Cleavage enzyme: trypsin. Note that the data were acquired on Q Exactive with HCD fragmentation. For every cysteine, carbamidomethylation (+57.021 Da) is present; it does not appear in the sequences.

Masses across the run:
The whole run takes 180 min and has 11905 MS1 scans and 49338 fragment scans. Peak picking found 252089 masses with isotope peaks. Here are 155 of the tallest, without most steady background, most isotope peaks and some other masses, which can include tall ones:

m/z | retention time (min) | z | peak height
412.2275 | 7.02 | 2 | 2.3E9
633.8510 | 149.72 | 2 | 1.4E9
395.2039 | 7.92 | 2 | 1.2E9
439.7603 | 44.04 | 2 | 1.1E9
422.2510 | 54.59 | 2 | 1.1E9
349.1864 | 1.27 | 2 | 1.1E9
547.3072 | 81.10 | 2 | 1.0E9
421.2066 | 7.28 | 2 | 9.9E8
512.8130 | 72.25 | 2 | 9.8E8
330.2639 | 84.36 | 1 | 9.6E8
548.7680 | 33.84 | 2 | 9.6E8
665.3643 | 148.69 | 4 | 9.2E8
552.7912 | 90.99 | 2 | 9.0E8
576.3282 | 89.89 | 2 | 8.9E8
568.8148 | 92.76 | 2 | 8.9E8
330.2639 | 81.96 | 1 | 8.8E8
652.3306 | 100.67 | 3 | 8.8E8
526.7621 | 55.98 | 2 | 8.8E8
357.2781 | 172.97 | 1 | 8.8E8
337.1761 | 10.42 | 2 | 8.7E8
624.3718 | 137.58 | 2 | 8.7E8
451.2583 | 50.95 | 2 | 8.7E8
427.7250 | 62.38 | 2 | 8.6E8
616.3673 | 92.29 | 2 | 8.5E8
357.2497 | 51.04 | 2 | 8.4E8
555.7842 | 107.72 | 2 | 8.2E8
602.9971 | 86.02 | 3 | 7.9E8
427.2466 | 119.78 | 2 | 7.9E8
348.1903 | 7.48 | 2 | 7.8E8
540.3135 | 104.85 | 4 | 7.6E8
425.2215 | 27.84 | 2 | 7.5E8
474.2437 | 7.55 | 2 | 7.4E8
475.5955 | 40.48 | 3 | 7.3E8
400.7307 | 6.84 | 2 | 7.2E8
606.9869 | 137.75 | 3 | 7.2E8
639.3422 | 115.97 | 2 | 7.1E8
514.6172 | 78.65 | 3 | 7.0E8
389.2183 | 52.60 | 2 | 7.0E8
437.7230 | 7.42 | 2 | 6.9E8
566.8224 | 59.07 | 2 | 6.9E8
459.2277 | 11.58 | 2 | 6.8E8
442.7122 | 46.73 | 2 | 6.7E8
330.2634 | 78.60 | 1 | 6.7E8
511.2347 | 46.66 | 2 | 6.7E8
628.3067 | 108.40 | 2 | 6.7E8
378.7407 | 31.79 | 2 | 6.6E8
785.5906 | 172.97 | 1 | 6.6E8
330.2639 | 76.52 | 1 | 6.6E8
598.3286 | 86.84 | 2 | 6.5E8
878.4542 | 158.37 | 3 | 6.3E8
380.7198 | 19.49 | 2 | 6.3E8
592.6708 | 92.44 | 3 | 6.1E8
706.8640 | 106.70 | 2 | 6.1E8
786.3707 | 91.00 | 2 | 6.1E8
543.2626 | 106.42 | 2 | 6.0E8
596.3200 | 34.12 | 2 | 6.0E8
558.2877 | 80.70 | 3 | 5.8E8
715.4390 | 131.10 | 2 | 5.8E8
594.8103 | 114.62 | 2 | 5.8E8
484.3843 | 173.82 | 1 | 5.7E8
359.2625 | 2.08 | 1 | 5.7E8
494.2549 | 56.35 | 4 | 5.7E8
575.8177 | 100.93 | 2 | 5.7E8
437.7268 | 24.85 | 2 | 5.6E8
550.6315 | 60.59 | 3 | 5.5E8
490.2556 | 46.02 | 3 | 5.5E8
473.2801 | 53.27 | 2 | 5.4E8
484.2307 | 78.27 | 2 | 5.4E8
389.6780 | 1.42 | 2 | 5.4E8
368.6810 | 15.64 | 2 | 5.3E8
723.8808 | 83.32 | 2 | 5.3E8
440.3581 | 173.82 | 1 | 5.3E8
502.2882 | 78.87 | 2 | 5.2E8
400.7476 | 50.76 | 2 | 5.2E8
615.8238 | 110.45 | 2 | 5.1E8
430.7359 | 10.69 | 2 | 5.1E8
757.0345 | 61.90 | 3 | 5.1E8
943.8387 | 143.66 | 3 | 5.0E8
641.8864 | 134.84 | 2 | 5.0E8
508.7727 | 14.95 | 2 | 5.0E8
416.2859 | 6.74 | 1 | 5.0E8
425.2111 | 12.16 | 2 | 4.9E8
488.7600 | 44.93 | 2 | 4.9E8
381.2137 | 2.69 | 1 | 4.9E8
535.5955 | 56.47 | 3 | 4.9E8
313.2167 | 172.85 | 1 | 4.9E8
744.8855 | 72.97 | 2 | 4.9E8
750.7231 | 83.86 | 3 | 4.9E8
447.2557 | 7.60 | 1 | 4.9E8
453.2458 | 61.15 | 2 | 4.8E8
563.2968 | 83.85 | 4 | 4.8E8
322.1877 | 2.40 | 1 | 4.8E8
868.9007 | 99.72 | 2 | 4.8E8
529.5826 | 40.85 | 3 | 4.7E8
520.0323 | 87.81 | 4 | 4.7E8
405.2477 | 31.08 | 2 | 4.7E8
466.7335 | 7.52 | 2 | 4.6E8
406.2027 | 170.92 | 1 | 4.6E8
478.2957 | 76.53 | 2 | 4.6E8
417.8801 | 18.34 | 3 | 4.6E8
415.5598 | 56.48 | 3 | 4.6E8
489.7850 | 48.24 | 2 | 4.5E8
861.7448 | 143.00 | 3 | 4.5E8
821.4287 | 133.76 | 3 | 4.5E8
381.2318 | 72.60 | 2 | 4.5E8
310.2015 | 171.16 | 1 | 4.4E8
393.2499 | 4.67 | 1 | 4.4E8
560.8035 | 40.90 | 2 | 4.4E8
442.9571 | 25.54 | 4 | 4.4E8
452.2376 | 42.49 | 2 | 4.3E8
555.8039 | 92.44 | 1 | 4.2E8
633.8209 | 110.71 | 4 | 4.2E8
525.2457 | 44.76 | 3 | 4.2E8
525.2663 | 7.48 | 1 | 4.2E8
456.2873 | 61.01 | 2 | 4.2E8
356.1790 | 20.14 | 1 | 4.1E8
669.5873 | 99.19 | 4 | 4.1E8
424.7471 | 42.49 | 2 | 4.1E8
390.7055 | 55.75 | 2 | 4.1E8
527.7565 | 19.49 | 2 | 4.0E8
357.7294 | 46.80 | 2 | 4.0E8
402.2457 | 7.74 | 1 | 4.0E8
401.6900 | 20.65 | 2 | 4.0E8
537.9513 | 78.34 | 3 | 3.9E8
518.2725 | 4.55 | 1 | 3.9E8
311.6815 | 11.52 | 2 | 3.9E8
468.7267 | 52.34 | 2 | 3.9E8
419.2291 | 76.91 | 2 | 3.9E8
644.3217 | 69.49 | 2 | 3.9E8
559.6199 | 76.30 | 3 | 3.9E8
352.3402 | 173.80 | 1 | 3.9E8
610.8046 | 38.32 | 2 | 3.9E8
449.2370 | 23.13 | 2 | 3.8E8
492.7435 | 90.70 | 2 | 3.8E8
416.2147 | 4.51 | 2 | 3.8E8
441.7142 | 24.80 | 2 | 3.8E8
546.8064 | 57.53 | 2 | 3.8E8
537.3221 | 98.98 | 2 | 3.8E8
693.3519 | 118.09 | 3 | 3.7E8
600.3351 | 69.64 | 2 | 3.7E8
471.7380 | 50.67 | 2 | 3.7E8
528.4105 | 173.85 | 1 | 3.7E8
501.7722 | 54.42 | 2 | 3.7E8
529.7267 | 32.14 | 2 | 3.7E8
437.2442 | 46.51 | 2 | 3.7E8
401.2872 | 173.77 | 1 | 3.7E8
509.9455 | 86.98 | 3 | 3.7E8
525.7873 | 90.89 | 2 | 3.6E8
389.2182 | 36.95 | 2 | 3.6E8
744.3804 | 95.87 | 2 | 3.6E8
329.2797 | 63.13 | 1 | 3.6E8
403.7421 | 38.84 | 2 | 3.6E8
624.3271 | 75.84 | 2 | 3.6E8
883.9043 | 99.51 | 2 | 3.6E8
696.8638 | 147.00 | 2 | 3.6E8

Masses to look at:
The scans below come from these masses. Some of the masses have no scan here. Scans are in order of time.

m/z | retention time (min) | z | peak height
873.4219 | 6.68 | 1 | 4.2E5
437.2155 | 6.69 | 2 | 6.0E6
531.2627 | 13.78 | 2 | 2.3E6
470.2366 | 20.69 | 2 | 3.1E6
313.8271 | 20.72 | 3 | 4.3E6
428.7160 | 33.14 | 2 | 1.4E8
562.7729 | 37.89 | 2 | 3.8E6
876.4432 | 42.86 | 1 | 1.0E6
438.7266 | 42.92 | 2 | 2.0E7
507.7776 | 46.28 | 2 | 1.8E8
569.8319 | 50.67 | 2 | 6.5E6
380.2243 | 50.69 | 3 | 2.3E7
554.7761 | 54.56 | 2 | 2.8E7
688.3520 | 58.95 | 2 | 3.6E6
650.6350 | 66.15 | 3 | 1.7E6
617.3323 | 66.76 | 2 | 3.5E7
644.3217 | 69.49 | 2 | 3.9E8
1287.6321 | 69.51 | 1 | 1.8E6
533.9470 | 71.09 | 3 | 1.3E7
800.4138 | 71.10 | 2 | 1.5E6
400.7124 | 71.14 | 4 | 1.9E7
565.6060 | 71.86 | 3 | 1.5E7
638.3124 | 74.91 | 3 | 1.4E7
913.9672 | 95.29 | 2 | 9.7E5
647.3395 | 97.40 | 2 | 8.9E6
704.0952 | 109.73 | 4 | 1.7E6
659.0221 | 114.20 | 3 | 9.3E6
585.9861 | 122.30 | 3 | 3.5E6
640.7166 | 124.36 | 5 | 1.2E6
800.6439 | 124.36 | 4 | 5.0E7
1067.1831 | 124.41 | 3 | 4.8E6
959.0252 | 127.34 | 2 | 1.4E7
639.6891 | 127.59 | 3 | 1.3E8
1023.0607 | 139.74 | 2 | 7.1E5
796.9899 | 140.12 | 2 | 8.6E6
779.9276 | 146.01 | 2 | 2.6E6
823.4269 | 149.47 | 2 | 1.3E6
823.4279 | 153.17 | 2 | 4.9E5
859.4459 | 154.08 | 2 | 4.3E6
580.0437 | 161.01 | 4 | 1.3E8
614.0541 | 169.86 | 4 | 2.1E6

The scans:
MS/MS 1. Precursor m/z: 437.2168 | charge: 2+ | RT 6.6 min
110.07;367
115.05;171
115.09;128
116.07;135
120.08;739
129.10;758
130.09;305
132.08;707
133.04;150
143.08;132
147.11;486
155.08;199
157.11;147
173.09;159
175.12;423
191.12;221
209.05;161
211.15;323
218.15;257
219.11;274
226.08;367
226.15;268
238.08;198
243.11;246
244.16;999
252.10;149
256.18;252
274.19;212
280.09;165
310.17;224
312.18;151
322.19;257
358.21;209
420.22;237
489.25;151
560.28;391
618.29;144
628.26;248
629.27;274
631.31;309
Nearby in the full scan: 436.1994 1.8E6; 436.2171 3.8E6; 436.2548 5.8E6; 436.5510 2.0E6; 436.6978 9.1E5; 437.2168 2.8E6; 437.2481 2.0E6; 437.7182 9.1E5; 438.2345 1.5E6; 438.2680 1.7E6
Peptide matches:
* NQAAMNPK (confidence 99%)
Peak assignments: 129.10 y1-H2O; 130.09 y1-NH3; 147.11 y1; 226.08 b2-NH3; 226.15 y2-H2O; 243.11 b2; 244.16 y2; 358.21 y3; 489.25 y4; 560.28 y5; 631.31 y6

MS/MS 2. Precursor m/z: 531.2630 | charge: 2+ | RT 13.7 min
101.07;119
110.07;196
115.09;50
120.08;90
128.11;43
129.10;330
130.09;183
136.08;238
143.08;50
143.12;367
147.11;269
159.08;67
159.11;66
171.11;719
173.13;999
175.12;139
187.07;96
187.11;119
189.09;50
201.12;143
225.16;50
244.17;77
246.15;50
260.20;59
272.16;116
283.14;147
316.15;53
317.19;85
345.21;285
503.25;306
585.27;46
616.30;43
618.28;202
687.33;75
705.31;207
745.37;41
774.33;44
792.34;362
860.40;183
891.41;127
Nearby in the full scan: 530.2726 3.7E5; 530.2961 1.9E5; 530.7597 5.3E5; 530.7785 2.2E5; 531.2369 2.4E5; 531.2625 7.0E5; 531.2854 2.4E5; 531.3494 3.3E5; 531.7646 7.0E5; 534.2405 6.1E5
Peptide matches:
* VAVSSN[Deamidated]GEAAR (confidence 99%)
Peak assignments: 143.12 a2; 171.11 b2; 175.12 y1; 246.15 y2; 317.19 y3; 503.25 y5; 618.28 y6; 705.31 y7; 774.33 y8-H2O; 792.34 y8; 891.41 y9

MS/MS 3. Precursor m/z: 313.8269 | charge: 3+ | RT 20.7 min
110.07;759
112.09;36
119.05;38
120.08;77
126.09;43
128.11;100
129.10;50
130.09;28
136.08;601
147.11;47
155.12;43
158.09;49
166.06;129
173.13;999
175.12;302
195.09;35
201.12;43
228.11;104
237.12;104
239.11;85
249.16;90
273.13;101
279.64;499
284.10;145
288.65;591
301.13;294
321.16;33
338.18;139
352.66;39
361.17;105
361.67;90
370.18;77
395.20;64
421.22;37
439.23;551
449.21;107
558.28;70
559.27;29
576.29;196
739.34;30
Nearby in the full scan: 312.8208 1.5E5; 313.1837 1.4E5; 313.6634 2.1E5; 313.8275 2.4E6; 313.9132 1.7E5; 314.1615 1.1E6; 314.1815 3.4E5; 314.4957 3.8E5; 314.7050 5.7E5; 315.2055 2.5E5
Peptide matches:
* SLYHTYR (confidence 99%)
Peak assignments: 110.07 H immonium; 112.09 R-NH3 immonium; 136.08 Y immonium; 158.09 y1-NH3; 173.13 a2; 175.12 y1; 201.12 b2; 239.11 internal-HT; 273.13 internal-YH-CO; 279.64 y4-H2O^2+; 288.65 y4^2+; 301.13 internal-YH; 321.16 y2-NH3; 338.18 y2; 361.17 y5-H2O^2+; 370.18 y5^2+; 421.22 y3-H2O; 439.23 y3; 558.28 y4-H2O; 576.29 y4; 739.34 y5

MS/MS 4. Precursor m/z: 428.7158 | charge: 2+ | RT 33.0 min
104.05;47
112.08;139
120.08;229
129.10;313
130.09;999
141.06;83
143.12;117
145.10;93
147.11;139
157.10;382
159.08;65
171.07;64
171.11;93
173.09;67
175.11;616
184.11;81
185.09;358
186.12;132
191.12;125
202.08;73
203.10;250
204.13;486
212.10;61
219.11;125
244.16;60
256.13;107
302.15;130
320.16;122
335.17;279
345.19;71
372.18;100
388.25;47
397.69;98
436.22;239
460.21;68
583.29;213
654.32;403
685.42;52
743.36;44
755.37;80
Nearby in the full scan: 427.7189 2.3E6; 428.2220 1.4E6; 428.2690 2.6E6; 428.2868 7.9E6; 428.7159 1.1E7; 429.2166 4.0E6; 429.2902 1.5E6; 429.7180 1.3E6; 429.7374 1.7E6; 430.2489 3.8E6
Peptide matches:
* TTAFTMGK (confidence 99%)
Peak assignments: 104.05 M immonium; 120.08 F immonium; 129.10 y1-H2O; 130.09 y1-NH3; 145.10 internal-TA-CO; 147.11 y1; 173.09 internal-TA; 175.11 a2; 185.09 b2-H2O; 186.12 y2-H2O; 191.12 internal-AF-CO; 203.10 b2; 204.13 y2; 219.11 internal-AF; 256.13 b3-H2O; 302.15 internal-TAF-H2O; 320.16 internal-TAF; 335.17 y3; 436.22 y4; 583.29 y5; 654.32 y6; 755.37 y7

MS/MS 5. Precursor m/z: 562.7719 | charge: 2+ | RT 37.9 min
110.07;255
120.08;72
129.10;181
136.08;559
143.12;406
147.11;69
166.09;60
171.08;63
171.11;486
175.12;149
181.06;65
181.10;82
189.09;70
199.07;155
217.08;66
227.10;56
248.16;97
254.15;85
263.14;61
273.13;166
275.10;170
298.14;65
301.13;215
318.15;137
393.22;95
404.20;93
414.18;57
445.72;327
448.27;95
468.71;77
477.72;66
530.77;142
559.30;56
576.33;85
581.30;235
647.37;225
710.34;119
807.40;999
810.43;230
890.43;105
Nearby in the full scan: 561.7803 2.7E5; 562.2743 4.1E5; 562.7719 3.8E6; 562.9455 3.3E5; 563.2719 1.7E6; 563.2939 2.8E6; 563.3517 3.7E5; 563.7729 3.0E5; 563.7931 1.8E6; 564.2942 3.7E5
Peptide matches:
* AVM[Oxidation]PESTFAR (confidence 99%)
Peak assignments: 120.08 F immonium; 143.12 a2; 171.08 internal-ST-H2O; 171.11 b2; 175.12 y1; 189.09 internal-ST; 199.07 internal-ES-H2O; 217.08 internal-ES; 227.10 internal-PE; 254.15 b3-CH4SO; 318.15 b3; 393.22 y3; 404.20 y7^2+; 445.72 y8-CH4SO^2+; 468.71 y8-H2O^2+; 477.72 y8^2+; 530.77 prec-CH4SO^2+; 581.30 y5; 710.34 y6; 807.40 y7; 890.43 y8-CH4SO

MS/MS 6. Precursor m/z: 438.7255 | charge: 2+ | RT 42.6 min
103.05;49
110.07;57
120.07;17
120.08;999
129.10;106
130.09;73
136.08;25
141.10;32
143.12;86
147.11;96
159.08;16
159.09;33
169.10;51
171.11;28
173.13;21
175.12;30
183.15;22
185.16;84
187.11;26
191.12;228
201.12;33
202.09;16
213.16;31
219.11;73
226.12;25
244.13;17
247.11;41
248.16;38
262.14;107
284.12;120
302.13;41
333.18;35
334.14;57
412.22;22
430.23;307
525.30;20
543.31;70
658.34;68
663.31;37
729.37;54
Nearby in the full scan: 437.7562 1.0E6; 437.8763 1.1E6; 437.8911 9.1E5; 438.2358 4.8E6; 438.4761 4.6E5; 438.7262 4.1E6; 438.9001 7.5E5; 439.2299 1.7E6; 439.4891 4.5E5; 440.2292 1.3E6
Peptide matches:
* FADLPADK (confidence 99%)
Peak assignments: 120.08 F immonium; 129.10 y1-H2O; 130.09 y1-NH3; 141.10 internal-PA-CO; 147.11 y1; 169.10 internal-PA; 191.12 a2; 219.11 b2; 244.13 y2-H2O; 262.14 y2; 284.12 internal-PAD; 333.18 y3; 334.14 b3; 412.22 y4-H2O; 430.23 y4; 525.30 y5-H2O; 543.31 y5; 658.34 y6; 729.37 y7

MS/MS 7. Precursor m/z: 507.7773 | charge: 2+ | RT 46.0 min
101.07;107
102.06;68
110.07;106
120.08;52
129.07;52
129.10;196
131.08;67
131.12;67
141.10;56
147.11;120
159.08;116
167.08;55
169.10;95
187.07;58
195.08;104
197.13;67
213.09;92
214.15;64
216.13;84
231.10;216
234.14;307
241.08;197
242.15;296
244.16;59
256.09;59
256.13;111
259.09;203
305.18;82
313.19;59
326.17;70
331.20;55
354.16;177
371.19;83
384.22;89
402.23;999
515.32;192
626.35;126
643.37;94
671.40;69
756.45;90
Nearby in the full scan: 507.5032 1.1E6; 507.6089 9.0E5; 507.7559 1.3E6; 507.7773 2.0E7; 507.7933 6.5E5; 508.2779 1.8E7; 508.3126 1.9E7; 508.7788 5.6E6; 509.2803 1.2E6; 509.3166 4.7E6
Peptide matches:
* EEIQIPASK (confidence 99%)
Peak assignments: 101.07 Q immonium; 102.06 a1; 129.10 y1-H2O; 131.08 internal-AS-CO; 141.10 internal-PA-CO; 147.11 y1; 159.08 internal-AS; 169.10 internal-PA; 214.15 internal-IQ-CO; 216.13 y2-H2O; 231.10 a2; 234.14 y2; 241.08 b2-H2O; 242.15 internal-IQ; 256.13 internal-PAS; 259.09 b2; 305.18 y3; 313.19 y6-H2O^2+; 354.16 b3-H2O; 371.19 internal-EIQ; 384.22 y4-H2O; 402.23 y4; 515.32 y5; 626.35 y6-NH3; 643.37 y6; 756.45 y7

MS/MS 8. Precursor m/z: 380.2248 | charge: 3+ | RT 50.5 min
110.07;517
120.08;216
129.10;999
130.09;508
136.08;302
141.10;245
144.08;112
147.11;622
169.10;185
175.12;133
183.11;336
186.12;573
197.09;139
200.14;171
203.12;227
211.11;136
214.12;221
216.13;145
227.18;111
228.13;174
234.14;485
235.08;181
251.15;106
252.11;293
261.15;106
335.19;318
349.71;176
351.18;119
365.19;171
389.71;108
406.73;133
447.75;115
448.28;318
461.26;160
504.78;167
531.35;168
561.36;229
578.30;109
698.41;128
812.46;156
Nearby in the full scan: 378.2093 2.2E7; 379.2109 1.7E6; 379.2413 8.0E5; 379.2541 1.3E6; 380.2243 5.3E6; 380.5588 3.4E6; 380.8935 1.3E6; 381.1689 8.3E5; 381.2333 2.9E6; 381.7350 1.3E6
Peptide matches:
* LNVNHILTSK (confidence 99%)
Peak assignments: 110.07 H immonium; 129.10 y1-H2O; 130.09 y1-NH3; 147.11 y1; 186.12 internal-NV-CO; 200.14 a2; 211.11 b2-NH3; 214.12 internal-NV; 216.13 y2-H2O; 227.18 internal-IL; 228.13 b2; 234.14 y2; 251.15 internal-HI; 252.11 internal-NH; 335.19 y3; 349.71 y6^2+; 351.18 internal-VNH; 365.19 internal-NHI; 406.73 y7^2+; 447.75 y8-NH3^2+; 448.28 y4; 504.78 y9-NH3^2+; 561.36 y5; 578.30 b5; 698.41 y6; 812.46 y7

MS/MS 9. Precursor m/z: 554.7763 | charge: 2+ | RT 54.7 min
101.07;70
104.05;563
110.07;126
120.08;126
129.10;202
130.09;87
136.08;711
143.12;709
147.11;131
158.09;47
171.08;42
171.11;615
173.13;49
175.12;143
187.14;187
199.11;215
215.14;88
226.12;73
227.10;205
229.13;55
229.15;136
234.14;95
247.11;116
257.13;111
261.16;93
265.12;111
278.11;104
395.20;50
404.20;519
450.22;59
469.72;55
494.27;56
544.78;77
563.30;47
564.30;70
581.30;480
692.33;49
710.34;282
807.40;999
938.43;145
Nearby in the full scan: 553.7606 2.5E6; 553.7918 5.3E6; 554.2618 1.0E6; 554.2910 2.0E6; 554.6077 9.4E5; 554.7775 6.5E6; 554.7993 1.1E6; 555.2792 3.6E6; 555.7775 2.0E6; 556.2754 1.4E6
Relative to scan 5, this peptide measures about 15.99 Da lighter. Recurring here: scan 5's b2, y1, y5, y6, y7 and y7^2+. Shifted by that mass, divided by the ion's charge: scan 5's y8^2+ to 469.72.
Peptide matches:
* AVMPESTFAR (confidence 99%)
Peak assignments: 104.05 M immonium; 120.08 F immonium; 143.12 a2; 158.09 y1-NH3; 171.11 b2; 175.12 y1; 199.11 internal-PE-CO; 227.10 internal-PE; 395.20 y7-H2O^2+; 404.20 y7^2+; 469.72 y8^2+; 494.27 y4; 563.30 y5-H2O; 581.30 y5; 692.33 y6-H2O; 710.34 y6; 807.40 y7; 938.43 y8

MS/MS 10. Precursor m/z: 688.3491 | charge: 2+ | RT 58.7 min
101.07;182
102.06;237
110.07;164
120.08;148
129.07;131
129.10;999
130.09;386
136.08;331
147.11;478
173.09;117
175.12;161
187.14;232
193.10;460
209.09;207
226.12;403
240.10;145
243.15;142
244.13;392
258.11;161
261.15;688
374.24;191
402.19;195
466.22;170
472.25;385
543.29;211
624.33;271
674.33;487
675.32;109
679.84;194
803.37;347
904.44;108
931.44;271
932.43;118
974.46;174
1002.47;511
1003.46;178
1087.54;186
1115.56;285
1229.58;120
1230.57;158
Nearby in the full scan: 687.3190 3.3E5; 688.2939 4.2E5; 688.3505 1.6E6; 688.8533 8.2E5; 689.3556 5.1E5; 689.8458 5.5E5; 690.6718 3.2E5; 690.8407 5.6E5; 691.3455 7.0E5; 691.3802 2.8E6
Peptide matches:
* RISDAMEQALNK (confidence 99%)
Peak assignments: 101.07 Q immonium; 102.06 E immonium; 129.10 y1-H2O; 130.09 y1-NH3; 147.11 y1; 240.10 internal-EQ-H2O; 243.15 y2-H2O; 244.13 y2-NH3; 258.11 internal-EQ; 261.15 y2; 374.24 y3; 402.19 b7^2+; 466.22 b8^2+; 472.25 b4; 543.29 b5; 674.33 b6; 679.84 prec-NH3^2+; 803.37 b7; 904.44 y8; 931.44 b8; 1002.47 b9; 1115.56 b10; 1229.58 b11; 1230.57 b11 13C

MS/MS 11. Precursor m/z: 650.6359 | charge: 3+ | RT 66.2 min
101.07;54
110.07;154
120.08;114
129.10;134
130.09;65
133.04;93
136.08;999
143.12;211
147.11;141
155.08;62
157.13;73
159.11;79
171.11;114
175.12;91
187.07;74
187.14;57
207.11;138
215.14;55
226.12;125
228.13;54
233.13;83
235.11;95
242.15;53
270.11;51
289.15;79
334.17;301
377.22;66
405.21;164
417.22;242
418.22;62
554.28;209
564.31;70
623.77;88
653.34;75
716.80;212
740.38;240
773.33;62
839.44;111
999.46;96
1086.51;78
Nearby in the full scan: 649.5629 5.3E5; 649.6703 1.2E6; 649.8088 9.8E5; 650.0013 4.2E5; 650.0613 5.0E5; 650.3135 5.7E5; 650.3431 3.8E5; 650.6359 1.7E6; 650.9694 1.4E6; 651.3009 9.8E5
Peptide matches:
* GLYAIGECSCVSVHGANR (confidence 99%)
Peak assignments: 110.07 H immonium; 133.04 C(cam) immonium; 136.08 Y immonium; 143.12 a2; 171.11 b2; 175.12 y1; 187.07 internal-GE; 207.11 internal-YA-CO; 235.11 internal-YA; 242.15 internal-AIG; 334.17 b3; 377.22 a4; 405.21 b4; 417.22 y4; 554.28 y5; 623.77 y11^2+; 653.34 y6; 716.80 y13^2+; 740.38 y7; 839.44 y8; 1086.51 y10

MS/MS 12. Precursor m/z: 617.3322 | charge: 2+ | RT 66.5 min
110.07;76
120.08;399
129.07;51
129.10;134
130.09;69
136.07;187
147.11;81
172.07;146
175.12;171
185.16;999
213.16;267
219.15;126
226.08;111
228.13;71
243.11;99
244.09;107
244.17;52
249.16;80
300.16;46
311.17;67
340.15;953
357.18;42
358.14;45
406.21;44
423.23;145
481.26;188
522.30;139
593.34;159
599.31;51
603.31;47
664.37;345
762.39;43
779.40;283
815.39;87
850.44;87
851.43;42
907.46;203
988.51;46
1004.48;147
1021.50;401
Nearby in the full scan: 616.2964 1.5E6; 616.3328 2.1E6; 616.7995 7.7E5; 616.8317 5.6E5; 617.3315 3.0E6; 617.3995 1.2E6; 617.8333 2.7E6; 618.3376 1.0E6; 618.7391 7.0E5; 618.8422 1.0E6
Peptide matches:
* VINGADAAVFTR (confidence 99%)
Peak assignments: 120.08 F immonium; 129.07 internal-GA; 172.07 internal-NG; 175.12 y1; 185.16 a2; 213.16 b2; 228.13 internal-IN; 243.11 internal-NGA; 244.09 internal-GAD; 357.18 internal-DAAV; 358.14 internal-NGAD; 406.21 y3-NH3; 423.23 y3; 522.30 y4; 593.34 y5; 664.37 y6; 779.40 y7; 850.44 y8; 907.46 y9; 1004.48 y10-NH3; 1021.50 y10

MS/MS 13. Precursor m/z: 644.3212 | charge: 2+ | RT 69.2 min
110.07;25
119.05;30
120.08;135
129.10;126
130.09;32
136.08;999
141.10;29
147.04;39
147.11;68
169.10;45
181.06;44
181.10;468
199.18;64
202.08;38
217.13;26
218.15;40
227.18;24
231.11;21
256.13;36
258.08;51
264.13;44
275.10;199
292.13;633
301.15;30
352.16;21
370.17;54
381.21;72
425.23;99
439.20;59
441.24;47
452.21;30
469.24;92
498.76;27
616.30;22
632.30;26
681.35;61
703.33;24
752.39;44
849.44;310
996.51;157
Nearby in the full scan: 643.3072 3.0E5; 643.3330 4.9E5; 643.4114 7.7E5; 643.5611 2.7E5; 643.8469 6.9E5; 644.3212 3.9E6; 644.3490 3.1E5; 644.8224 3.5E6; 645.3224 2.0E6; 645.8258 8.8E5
Peptide matches:
* YQFPASNVYAK (confidence 99%)
Peak assignments: 120.08 F immonium; 129.10 y1-H2O; 130.09 y1-NH3; 136.08 Y immonium; 141.10 internal-PA-CO; 147.11 y1; 169.10 internal-PA; 202.08 internal-SN; 218.15 y2; 256.13 internal-PAS; 264.13 a2; 275.10 b2-NH3; 292.13 b2; 301.15 internal-SNV; 370.17 internal-PASN; 381.21 y3; 425.23 y8^2+; 439.20 b3; 469.24 internal-PASNV; 498.76 y9^2+; 632.30 internal-PASNVY; 681.35 y6; 752.39 y7; 849.44 y8; 996.51 y9

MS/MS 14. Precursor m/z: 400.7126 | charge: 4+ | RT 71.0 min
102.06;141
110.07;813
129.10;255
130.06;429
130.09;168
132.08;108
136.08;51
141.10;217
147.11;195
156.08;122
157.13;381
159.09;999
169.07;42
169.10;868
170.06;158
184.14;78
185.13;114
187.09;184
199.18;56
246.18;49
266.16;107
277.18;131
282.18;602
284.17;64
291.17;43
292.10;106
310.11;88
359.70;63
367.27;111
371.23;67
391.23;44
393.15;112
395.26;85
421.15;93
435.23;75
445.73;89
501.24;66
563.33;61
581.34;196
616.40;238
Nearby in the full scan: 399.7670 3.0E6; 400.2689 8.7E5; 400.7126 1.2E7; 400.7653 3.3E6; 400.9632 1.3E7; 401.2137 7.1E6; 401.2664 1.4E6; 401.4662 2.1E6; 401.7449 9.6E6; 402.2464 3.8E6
Peptide matches:
* PAIIWEGDHPSLHK (confidence 99%)
Peak assignments: 102.06 E immonium; 110.07 H immonium; 129.10 y1-H2O; 130.09 y1-NH3; 141.10 a2; 147.11 y1; 157.13 internal-AI-CO; 159.09 W immonium; 169.10 b2; 185.13 internal-AI; 266.16 y2-H2O; 282.18 b3; 284.17 y2; 291.17 y5^2+; 310.11 internal-GDH; 359.70 y6^2+; 367.27 a4; 395.26 b4; 435.23 internal-HPSL; 445.73 y8^2+; 501.24 b9-H2O^2+; 563.33 b5-H2O; 581.34 b5

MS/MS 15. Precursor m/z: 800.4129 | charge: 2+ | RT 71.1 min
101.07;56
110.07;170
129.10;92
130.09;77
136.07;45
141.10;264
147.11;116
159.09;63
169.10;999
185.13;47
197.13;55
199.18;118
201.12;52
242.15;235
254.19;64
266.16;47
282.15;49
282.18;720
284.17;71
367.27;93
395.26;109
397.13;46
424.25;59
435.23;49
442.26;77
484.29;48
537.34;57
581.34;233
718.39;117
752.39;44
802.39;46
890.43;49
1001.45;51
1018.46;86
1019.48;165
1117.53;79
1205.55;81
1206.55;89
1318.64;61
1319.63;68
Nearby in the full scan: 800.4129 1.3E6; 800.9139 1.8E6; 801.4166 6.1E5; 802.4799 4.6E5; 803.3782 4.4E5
Same neutral mass as scan 14, at another charge and at about the same time. The peaks in common include scan 14's b2, b3, b4, b5, y1 and y2.
Peptide matches:
* PAIIWEGDHPSLHK (confidence 99%)
Peak assignments: 110.07 H immonium; 129.10 y1-H2O; 130.09 y1-NH3; 141.10 a2; 147.11 y1; 159.09 W immonium; 169.10 b2; 185.13 internal-AI; 201.12 internal-SL; 254.19 a3; 266.16 y2-H2O; 282.18 b3; 284.17 y2; 367.27 a4; 395.26 b4; 484.29 y4; 581.34 b5; 718.39 y6; 890.43 y8; 1019.48 b9; 1205.55 y10; 1206.55 y10 13C; 1318.64 y11

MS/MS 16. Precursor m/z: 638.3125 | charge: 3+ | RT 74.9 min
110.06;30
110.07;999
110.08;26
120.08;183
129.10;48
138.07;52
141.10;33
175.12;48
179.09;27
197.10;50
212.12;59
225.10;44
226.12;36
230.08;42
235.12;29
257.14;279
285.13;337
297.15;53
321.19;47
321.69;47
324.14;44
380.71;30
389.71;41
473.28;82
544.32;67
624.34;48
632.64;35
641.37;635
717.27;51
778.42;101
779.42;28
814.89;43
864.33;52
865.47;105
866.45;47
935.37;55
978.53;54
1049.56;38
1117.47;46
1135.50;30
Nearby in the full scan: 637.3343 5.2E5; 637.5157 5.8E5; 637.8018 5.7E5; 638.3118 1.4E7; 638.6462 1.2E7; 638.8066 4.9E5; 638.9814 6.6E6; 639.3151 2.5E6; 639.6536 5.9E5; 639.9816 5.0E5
Peptide matches:
* HFTSEDFALSHPAGALGR (confidence 99%)
Peak assignments: 110.07 H immonium; 120.08 F immonium; 175.12 y1; 197.10 internal-SH-CO; 225.10 internal-SH; 226.12 internal-PAG; 235.12 internal-HP; 257.14 a2; 285.13 b2; 297.15 internal-PAGA; 321.19 y7^2+; 389.71 y8^2+; 473.28 y5; 544.32 y6; 624.34 y7-NH3; 632.64 prec-NH3^3+; 641.37 y7; 717.27 b6; 778.42 y8; 814.89 y16^2+; 864.33 b7; 865.47 y9; 935.37 b8; 978.53 y10; 1049.56 y11; 1117.47 b10-H2O; 1135.50 b10

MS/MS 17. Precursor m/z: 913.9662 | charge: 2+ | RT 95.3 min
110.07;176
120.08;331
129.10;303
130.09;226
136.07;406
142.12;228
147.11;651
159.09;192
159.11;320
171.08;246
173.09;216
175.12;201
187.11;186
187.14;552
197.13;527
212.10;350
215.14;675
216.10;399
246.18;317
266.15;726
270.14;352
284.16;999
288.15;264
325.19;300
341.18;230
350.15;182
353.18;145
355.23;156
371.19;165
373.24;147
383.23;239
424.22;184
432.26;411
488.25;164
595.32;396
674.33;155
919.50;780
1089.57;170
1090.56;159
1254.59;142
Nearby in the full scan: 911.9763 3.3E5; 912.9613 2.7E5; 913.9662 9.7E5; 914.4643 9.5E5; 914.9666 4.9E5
Peptide matches:
* ITSVTATSM[Oxidation]PNIYWVK (confidence 90%)
Peak assignments: 129.10 y1-H2O; 130.09 y1-NH3; 136.07 Y immonium; 147.11 y1; 159.09 W immonium; 159.11 internal-SV-CO; 173.09 internal-TA; 187.11 internal-SV; 187.14 a2; 197.13 b2-H2O; 212.10 internal-PN; 215.14 b2; 246.18 y2; 270.14 internal-TSV-H2O; 284.16 b3-H2O; 288.15 internal-TSV; 325.19 internal-PNI; 350.15 internal-YW; 383.23 b4-H2O; 432.26 y3; 488.25 internal-PNIY; 595.32 y4; 674.33 internal-PNIYW; 919.50 y7; 1089.57 y9-CH4SO

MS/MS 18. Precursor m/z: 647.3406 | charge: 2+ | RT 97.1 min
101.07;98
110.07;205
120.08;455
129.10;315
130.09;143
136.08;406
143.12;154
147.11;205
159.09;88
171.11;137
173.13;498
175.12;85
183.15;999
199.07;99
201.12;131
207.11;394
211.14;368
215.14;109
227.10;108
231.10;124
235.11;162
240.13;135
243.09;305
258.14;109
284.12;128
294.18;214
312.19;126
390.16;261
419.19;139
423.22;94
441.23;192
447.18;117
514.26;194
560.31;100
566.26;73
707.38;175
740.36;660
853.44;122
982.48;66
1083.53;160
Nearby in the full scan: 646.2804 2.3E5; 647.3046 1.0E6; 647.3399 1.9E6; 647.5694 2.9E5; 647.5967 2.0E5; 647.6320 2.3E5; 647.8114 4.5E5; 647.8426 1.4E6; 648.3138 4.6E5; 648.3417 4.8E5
Peptide matches: no confident match

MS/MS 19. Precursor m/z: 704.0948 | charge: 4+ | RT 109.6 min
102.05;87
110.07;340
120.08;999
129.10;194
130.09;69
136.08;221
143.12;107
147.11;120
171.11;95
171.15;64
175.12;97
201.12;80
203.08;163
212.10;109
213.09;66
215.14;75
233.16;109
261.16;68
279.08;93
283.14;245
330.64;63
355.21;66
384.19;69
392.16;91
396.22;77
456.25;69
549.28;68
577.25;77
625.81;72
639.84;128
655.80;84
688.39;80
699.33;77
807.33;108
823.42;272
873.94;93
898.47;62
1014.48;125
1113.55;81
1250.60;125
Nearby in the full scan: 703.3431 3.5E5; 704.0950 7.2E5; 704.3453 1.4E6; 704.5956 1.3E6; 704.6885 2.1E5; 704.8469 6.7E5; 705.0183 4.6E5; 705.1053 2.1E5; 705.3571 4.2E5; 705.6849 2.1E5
Peptide matches:
* M[Oxidation]MLNATEFLTPNAIHVDTVNETHAK (confidence 60%)
* MM[Oxidation]LNATEFLTPNAIHVDTVNETHAK (confidence 40%)
These differ only in where the modification sits.
Peak assignments, assuming the first: 102.05 E immonium; 110.07 H immonium; 120.08 F immonium; 129.10 y1-H2O; 130.09 y1-NH3; 147.11 y1; 201.12 y2-NH3; 212.10 internal-PN; 215.14 internal-LT; 233.16 internal-FL-CO; 261.16 internal-FL; 279.08 b2; 283.14 internal-PNA; 355.21 y3; 384.19 internal-TPNA; 392.16 b3; 396.22 internal-PNAI; 456.25 y4; 549.28 y15^3+; 577.25 b5; 625.81 y11^2+; 699.33 y6; 807.33 b7; 823.42 y15^2+; 873.94 y16^2+; 1014.48 y9; 1113.55 y10; 1250.60 y11

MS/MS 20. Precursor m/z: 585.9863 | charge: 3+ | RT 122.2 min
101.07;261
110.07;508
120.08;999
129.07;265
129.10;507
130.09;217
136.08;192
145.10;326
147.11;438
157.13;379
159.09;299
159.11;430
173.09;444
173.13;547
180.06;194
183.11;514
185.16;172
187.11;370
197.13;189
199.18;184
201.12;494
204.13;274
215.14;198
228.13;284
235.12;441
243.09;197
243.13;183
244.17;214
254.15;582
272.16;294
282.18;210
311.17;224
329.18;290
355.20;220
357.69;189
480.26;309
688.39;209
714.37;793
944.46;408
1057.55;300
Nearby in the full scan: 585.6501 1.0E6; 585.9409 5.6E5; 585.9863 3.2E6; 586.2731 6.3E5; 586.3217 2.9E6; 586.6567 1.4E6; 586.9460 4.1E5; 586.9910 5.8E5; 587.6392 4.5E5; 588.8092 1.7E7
Peptide matches:
* AGVTAISVLTEPHWFK (confidence 99%)
Peak assignments: 101.07 a2; 110.07 H immonium; 120.08 F immonium; 129.07 b2; 129.10 y1-H2O; 130.09 y1-NH3; 145.10 internal-TA-CO; 147.11 y1; 159.09 W immonium; 159.11 internal-SV-CO; 173.09 internal-TA; 173.13 internal-VT-CO; 183.11 internal-VT-H2O; 187.11 internal-SV; 197.13 internal-LT-H2O; 201.12 internal-VT; 215.14 internal-LT; 228.13 b3; 235.12 internal-PH; 254.15 internal-VTA-H2O; 272.16 internal-VTA; 311.17 b4-H2O; 329.18 b4; 357.69 y5^2+; 480.26 y3; 714.37 y5; 944.46 y7; 1057.55 y8

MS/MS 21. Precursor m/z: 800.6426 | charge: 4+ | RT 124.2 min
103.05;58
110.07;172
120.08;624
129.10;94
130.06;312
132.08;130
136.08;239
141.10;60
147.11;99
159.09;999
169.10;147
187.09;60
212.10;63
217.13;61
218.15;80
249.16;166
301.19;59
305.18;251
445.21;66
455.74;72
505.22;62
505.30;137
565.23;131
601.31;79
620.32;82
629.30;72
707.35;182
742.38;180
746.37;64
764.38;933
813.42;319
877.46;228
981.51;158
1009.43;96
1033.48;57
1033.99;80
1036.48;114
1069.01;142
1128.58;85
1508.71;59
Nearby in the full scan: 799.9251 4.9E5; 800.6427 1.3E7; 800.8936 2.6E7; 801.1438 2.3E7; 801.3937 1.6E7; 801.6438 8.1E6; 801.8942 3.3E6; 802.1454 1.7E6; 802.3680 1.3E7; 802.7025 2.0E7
Peptide matches:
* YIQSHLAPAFPNSEHPFEAWLGSDSLSAK (confidence 99%)
Peak assignments: 110.07 H immonium; 120.08 F immonium; 129.10 y1-H2O; 136.08 Y immonium; 141.10 internal-AP-CO; 147.11 y1; 159.09 W immonium; 169.10 internal-AP; 212.10 internal-PN; 218.15 y2; 249.16 a2; 305.18 y3; 445.21 internal-PFEA; 455.74 b8^2+; 505.30 y5; 565.23 internal-PNSEH; 601.31 a5; 620.32 y6; 629.30 b5; 707.35 y7; 742.38 b6; 746.37 y8-H2O; 764.38 y8; 813.42 b7; 877.46 y9; 981.51 b9; 1033.48 b18^2+; 1033.99 b18^2+ 13C; 1036.48 y19^2+; 1069.01 b19^2+; 1128.58 b10

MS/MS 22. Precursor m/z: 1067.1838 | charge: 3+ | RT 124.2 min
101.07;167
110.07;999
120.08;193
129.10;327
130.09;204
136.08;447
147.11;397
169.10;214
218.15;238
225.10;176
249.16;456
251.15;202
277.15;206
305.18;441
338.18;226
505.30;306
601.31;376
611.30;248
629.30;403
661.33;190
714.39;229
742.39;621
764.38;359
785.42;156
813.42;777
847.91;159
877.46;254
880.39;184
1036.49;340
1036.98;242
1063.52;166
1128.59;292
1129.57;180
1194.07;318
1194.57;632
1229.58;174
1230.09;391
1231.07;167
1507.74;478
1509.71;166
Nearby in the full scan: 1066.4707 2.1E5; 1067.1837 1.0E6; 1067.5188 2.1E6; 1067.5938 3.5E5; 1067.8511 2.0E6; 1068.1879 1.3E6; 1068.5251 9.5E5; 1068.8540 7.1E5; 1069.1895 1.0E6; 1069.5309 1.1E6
Same neutral mass as scan 21, in a different charge state and at about the same time. Recurring here: scan 21's b10, y1, y2, y3, y5, y8, y9 and y19^2+.
Peptide matches:
* YIQSHLAPAFPNSEHPFEAWLGSDSLSAK (confidence 90%)
Peak assignments: 101.07 Q immonium; 110.07 H immonium; 120.08 F immonium; 129.10 y1-H2O; 130.09 y1-NH3; 136.08 Y immonium; 147.11 y1; 169.10 internal-AP; 218.15 y2; 225.10 internal-SH; 249.16 a2; 251.15 internal-HL; 277.15 b2; 305.18 y3; 338.18 internal-SHL; 505.30 y5; 601.31 a5; 611.30 b5-H2O; 629.30 b5; 661.33 b12-H2O^2+; 714.39 a6; 742.39 b6; 764.38 y8; 785.42 a7; 813.42 b7; 877.46 y9; 1036.49 y19^2+; 1128.59 b10; 1194.07 y22^2+; 1194.57 y22^2+ 13C; 1229.58 y23^2+; 1230.09 y23^2+ 13C; 1507.74 y14

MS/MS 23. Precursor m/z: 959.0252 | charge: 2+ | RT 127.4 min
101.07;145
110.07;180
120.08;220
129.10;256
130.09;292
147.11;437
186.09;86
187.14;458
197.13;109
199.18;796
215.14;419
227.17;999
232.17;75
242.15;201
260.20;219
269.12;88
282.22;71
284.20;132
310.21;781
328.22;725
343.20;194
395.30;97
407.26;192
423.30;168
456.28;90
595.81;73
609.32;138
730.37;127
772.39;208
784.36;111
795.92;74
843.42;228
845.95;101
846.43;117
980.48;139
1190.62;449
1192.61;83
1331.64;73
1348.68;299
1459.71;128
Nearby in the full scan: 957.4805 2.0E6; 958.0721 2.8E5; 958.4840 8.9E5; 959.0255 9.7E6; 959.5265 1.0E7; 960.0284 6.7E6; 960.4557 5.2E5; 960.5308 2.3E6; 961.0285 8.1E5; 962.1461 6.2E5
Peptide matches:
* ILTLQGTPLHAYSDFLK (confidence 99%)
Peak assignments: 101.07 Q immonium; 110.07 H immonium; 120.08 F immonium; 129.10 y1-H2O; 130.09 y1-NH3; 147.11 y1; 186.09 internal-QG; 187.14 internal-LT-CO; 197.13 internal-LT-H2O; 199.18 a2; 215.14 internal-LT; 227.17 b2; 242.15 internal-LQ; 260.20 y2; 310.21 b3-H2O; 328.22 b3; 343.20 internal-TLQ; 407.26 y3; 423.30 b4-H2O; 456.28 internal-LTLQ; 595.81 y10^2+; 609.32 y5; 772.39 y6; 843.42 y7; 845.95 y15^2+; 980.48 y8; 1190.62 y10; 1348.68 y12; 1459.71 y13-NH3

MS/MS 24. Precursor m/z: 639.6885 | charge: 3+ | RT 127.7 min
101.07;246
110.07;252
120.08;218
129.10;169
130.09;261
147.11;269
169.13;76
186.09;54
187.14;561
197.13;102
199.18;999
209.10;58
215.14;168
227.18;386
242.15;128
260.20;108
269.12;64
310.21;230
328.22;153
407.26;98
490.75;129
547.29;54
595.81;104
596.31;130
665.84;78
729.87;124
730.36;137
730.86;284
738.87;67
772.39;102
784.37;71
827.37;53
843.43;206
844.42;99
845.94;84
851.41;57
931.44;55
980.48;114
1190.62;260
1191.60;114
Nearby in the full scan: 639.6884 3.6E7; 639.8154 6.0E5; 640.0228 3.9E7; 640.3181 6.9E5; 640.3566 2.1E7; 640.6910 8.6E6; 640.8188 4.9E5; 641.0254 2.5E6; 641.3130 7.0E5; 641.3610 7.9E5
Same neutral mass as scan 23, in a different charge state and at about the same time. Shared peaks include that scan's y2, y3, y6, y7, y8, y10, y10^2+ and y15^2+.
Peptide matches:
* ILTLQGTPLHAYSDFLK (confidence 99%)
Peak assignments: 101.07 Q immonium; 110.07 H immonium; 120.08 F immonium; 129.10 y1-H2O; 130.09 y1-NH3; 147.11 y1; 186.09 internal-QG; 187.14 internal-LT-CO; 197.13 internal-LT-H2O; 199.18 a2; 209.10 internal-HA; 215.14 internal-LT; 227.18 b2; 242.15 internal-LQ; 260.20 y2; 310.21 b3-H2O; 328.22 b3; 407.26 y3; 490.75 y8^2+; 547.29 y9^2+; 595.81 y10^2+; 596.31 y10^2+ 13C; 665.84 y12-H2O^2+; 729.87 y13-H2O^2+; 730.36 y13-NH3^2+; 738.87 y13^2+; 772.39 y6; 843.43 y7; 845.94 y15^2+; 980.48 y8; 1190.62 y10

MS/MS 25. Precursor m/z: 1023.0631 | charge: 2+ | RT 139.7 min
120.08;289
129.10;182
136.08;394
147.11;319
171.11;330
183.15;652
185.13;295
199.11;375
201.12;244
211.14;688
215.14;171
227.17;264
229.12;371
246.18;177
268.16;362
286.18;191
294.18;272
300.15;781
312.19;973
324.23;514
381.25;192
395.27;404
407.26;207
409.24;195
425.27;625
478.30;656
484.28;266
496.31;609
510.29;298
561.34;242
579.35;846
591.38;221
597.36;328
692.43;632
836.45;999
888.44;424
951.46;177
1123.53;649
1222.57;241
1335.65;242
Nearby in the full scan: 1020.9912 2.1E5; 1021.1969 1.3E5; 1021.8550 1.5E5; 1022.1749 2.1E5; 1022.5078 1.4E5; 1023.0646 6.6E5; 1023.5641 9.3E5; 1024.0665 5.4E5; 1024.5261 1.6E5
Peptide matches:
* TPILATILVGDDPASATYVK (confidence 99%)
Peak assignments: 129.10 y1-H2O; 136.08 Y immonium; 147.11 y1; 171.11 a2; 183.15 internal-PI-CO; 185.13 internal-LA; 199.11 b2; 211.14 internal-PI; 215.14 internal-TI; 227.17 internal-IL; 246.18 y2; 268.16 internal-LAT-H2O; 286.18 internal-LAT; 294.18 b3-H2O; 312.19 b3; 324.23 internal-PIL; 395.27 internal-PILA; 407.26 b4-H2O; 409.24 y3; 425.27 b4; 478.30 b5-H2O; 496.31 b5; 510.29 y4; 579.35 b6-H2O; 597.36 b6; 692.43 b7-H2O; 836.45 y8; 951.46 y9; 1123.53 y11

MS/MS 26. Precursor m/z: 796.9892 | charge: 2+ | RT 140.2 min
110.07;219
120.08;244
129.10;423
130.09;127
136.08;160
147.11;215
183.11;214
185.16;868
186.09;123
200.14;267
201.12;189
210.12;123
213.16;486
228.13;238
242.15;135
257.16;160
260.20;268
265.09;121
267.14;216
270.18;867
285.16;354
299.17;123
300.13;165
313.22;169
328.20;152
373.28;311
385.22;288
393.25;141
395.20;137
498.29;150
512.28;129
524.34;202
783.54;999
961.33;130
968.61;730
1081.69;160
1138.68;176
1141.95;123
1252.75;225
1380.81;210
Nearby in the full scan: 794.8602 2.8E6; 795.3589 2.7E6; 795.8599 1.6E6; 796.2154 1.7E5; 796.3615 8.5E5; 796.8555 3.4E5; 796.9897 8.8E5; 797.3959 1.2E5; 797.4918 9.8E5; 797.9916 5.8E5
Peptide matches: not identified

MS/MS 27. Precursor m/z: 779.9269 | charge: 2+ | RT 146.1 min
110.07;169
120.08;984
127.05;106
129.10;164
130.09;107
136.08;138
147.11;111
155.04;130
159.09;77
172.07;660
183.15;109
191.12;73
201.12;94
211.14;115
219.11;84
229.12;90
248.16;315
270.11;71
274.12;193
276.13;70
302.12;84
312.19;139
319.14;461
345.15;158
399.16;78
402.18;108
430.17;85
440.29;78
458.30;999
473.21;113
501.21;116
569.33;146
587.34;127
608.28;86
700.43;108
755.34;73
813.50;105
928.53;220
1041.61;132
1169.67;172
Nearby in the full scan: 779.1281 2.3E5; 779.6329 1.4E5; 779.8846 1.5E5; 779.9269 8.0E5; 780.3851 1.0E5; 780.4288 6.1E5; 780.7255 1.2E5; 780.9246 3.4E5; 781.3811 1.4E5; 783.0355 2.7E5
Peptide matches: not identified

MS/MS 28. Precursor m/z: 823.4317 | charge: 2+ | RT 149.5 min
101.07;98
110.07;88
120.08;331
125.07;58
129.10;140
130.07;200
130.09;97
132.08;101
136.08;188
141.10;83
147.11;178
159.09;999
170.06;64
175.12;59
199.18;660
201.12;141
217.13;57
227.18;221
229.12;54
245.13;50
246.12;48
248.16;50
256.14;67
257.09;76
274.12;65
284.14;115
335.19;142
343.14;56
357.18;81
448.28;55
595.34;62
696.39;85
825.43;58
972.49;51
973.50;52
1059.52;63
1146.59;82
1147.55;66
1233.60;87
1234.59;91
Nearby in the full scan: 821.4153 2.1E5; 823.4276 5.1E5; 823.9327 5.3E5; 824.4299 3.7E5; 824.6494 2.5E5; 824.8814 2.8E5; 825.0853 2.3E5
Peptide matches:
* LIWATSFETFLSTK picked at isotope +2 (confidence 90%)
Peak assignments: 120.08 F immonium; 129.10 y1-H2O; 130.09 y1-NH3; 147.11 y1; 159.09 W immonium; 199.18 a2; 201.12 internal-LS; 227.18 b2; 248.16 y2; 335.19 y3; 448.28 y4; 595.34 y5; 696.39 y6; 825.43 y7; 972.49 y8; 973.50 y8 13C

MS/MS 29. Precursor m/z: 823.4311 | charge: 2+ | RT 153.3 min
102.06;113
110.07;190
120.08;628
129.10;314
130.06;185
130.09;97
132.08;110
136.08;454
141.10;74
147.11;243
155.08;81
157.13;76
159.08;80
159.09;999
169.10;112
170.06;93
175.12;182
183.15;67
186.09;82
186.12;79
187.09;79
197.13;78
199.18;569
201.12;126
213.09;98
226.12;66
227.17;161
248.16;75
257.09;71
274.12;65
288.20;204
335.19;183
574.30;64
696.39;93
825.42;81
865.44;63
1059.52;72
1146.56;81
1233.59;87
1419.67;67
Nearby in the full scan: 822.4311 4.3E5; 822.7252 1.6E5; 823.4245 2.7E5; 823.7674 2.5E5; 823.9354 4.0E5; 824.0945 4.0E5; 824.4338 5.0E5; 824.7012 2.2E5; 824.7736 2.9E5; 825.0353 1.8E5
Peptide matches:
* LIWATSFETFLSTK picked at isotope +2 (confidence 90%)
Peak assignments: 102.06 E immonium; 120.08 F immonium; 129.10 y1-H2O; 130.09 y1-NH3; 147.11 y1; 159.09 W immonium; 199.18 a2; 201.12 internal-LS; 227.17 b2; 248.16 y2; 335.19 y3; 696.39 y6; 825.42 y7; 1059.52 y9

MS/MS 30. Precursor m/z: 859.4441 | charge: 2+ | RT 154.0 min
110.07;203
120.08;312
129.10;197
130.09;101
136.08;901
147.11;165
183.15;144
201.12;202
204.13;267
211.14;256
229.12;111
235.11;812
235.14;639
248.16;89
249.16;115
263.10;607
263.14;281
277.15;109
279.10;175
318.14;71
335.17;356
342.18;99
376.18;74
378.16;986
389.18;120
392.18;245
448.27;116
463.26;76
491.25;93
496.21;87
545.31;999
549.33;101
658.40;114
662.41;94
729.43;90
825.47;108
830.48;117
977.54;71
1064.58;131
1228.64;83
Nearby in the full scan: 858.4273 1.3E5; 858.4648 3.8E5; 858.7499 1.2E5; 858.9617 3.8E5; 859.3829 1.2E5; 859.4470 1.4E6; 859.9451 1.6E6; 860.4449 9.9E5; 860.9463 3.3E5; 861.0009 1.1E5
Peptide matches:
* VYDLYSFTALPLMGK (confidence 99%)
Peak assignments: 120.08 F immonium; 129.10 y1-H2O; 130.09 y1-NH3; 136.08 Y immonium; 147.11 y1; 183.15 internal-LP-CO; 201.12 internal-DL-CO; 204.13 y2; 211.14 internal-LP; 229.12 internal-DL; 235.11 internal-SF; 235.14 a2; 249.16 internal-LY-CO; 263.14 b2; 277.15 internal-LY; 279.10 internal-YD; 335.17 y3; 342.18 internal-PLM; 378.16 b3; 392.18 internal-YDL; 491.25 b4; 545.31 y5; 658.40 y6; 729.43 y7; 830.48 y8; 977.54 y9; 1064.58 y10

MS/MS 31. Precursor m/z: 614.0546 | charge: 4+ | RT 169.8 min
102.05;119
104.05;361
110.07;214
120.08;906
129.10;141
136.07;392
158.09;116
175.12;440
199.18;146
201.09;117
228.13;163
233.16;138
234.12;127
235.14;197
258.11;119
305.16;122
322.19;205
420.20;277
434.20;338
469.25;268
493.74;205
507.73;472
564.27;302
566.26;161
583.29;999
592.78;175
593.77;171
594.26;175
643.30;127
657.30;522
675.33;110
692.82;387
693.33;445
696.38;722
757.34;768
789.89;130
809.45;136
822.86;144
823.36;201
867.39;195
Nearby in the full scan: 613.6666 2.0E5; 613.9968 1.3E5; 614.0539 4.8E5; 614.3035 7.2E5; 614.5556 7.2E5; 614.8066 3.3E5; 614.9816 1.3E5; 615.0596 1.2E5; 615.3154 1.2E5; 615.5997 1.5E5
Peptide matches:
* SELRDEHFIGEAEMLINFFR (confidence 99%)
Peak assignments: 102.05 E immonium; 104.05 M immonium; 110.07 H immonium; 120.08 F immonium; 158.09 y1-NH3; 175.12 y1; 201.09 internal-EA; 228.13 internal-IN; 258.11 internal-GEA; 305.16 y2-NH3; 322.19 y2; 434.20 b7^2+; 469.25 y3; 507.73 b8^2+; 564.27 b9^2+; 566.26 y4-NH3; 583.29 y4; 592.78 b10^2+; 657.30 b11^2+; 692.82 b12^2+; 693.33 b12^2+ 13C; 696.38 y5; 757.34 b13^2+; 809.45 y6; 822.86 b14^2+; 823.36 b14^2+ 13C; 867.39 b7

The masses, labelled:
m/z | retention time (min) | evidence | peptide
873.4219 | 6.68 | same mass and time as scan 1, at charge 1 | NQAAMNPK
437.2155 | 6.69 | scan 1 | NQAAMNPK
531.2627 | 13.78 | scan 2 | VAVSSN[Deamidated]GEAAR
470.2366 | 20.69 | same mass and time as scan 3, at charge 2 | SLYHTYR
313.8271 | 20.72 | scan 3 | SLYHTYR
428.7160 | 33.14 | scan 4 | TTAFTMGK
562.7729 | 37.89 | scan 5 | AVM[Oxidation]PESTFAR
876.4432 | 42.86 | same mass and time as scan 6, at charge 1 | FADLPADK
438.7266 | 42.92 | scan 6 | FADLPADK
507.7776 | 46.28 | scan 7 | EEIQIPASK
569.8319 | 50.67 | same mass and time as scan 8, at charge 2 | LNVNHILTSK
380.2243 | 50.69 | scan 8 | LNVNHILTSK
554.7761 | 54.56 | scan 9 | AVMPESTFAR
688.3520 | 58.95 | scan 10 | RISDAMEQALNK
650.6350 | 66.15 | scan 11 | GLYAIGECSCVSVHGANR
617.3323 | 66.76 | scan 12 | VINGADAAVFTR
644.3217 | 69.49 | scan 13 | YQFPASNVYAK
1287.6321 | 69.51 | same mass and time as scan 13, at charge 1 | YQFPASNVYAK
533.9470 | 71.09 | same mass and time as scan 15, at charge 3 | PAIIWEGDHPSLHK
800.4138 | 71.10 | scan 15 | PAIIWEGDHPSLHK
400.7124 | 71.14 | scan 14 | PAIIWEGDHPSLHK
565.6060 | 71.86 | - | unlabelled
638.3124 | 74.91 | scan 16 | HFTSEDFALSHPAGALGR
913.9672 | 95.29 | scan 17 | ITSVTATSM[Oxidation]PNIYWVK
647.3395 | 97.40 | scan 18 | unlabelled
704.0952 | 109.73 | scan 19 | M[Oxidation]MLNATEFLTPNAIHVDTVNETHAK (site uncertain)
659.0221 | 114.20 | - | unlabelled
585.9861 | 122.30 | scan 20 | AGVTAISVLTEPHWFK
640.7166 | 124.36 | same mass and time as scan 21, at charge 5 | YIQSHLAPAFPNSEHPFEAWLGSDSLSAK
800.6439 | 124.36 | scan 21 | YIQSHLAPAFPNSEHPFEAWLGSDSLSAK
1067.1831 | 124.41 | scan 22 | YIQSHLAPAFPNSEHPFEAWLGSDSLSAK
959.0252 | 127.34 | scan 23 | ILTLQGTPLHAYSDFLK
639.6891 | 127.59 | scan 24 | ILTLQGTPLHAYSDFLK
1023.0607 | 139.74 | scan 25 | TPILATILVGDDPASATYVK
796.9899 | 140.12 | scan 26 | unlabelled
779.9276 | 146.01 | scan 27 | unlabelled
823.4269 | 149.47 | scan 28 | LIWATSFETFLSTK picked at isotope +2
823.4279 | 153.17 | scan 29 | LIWATSFETFLSTK picked at isotope +2
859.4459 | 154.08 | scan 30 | VYDLYSFTALPLMGK
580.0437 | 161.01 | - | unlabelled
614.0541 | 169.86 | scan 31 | SELRDEHFIGEAEMLINFFR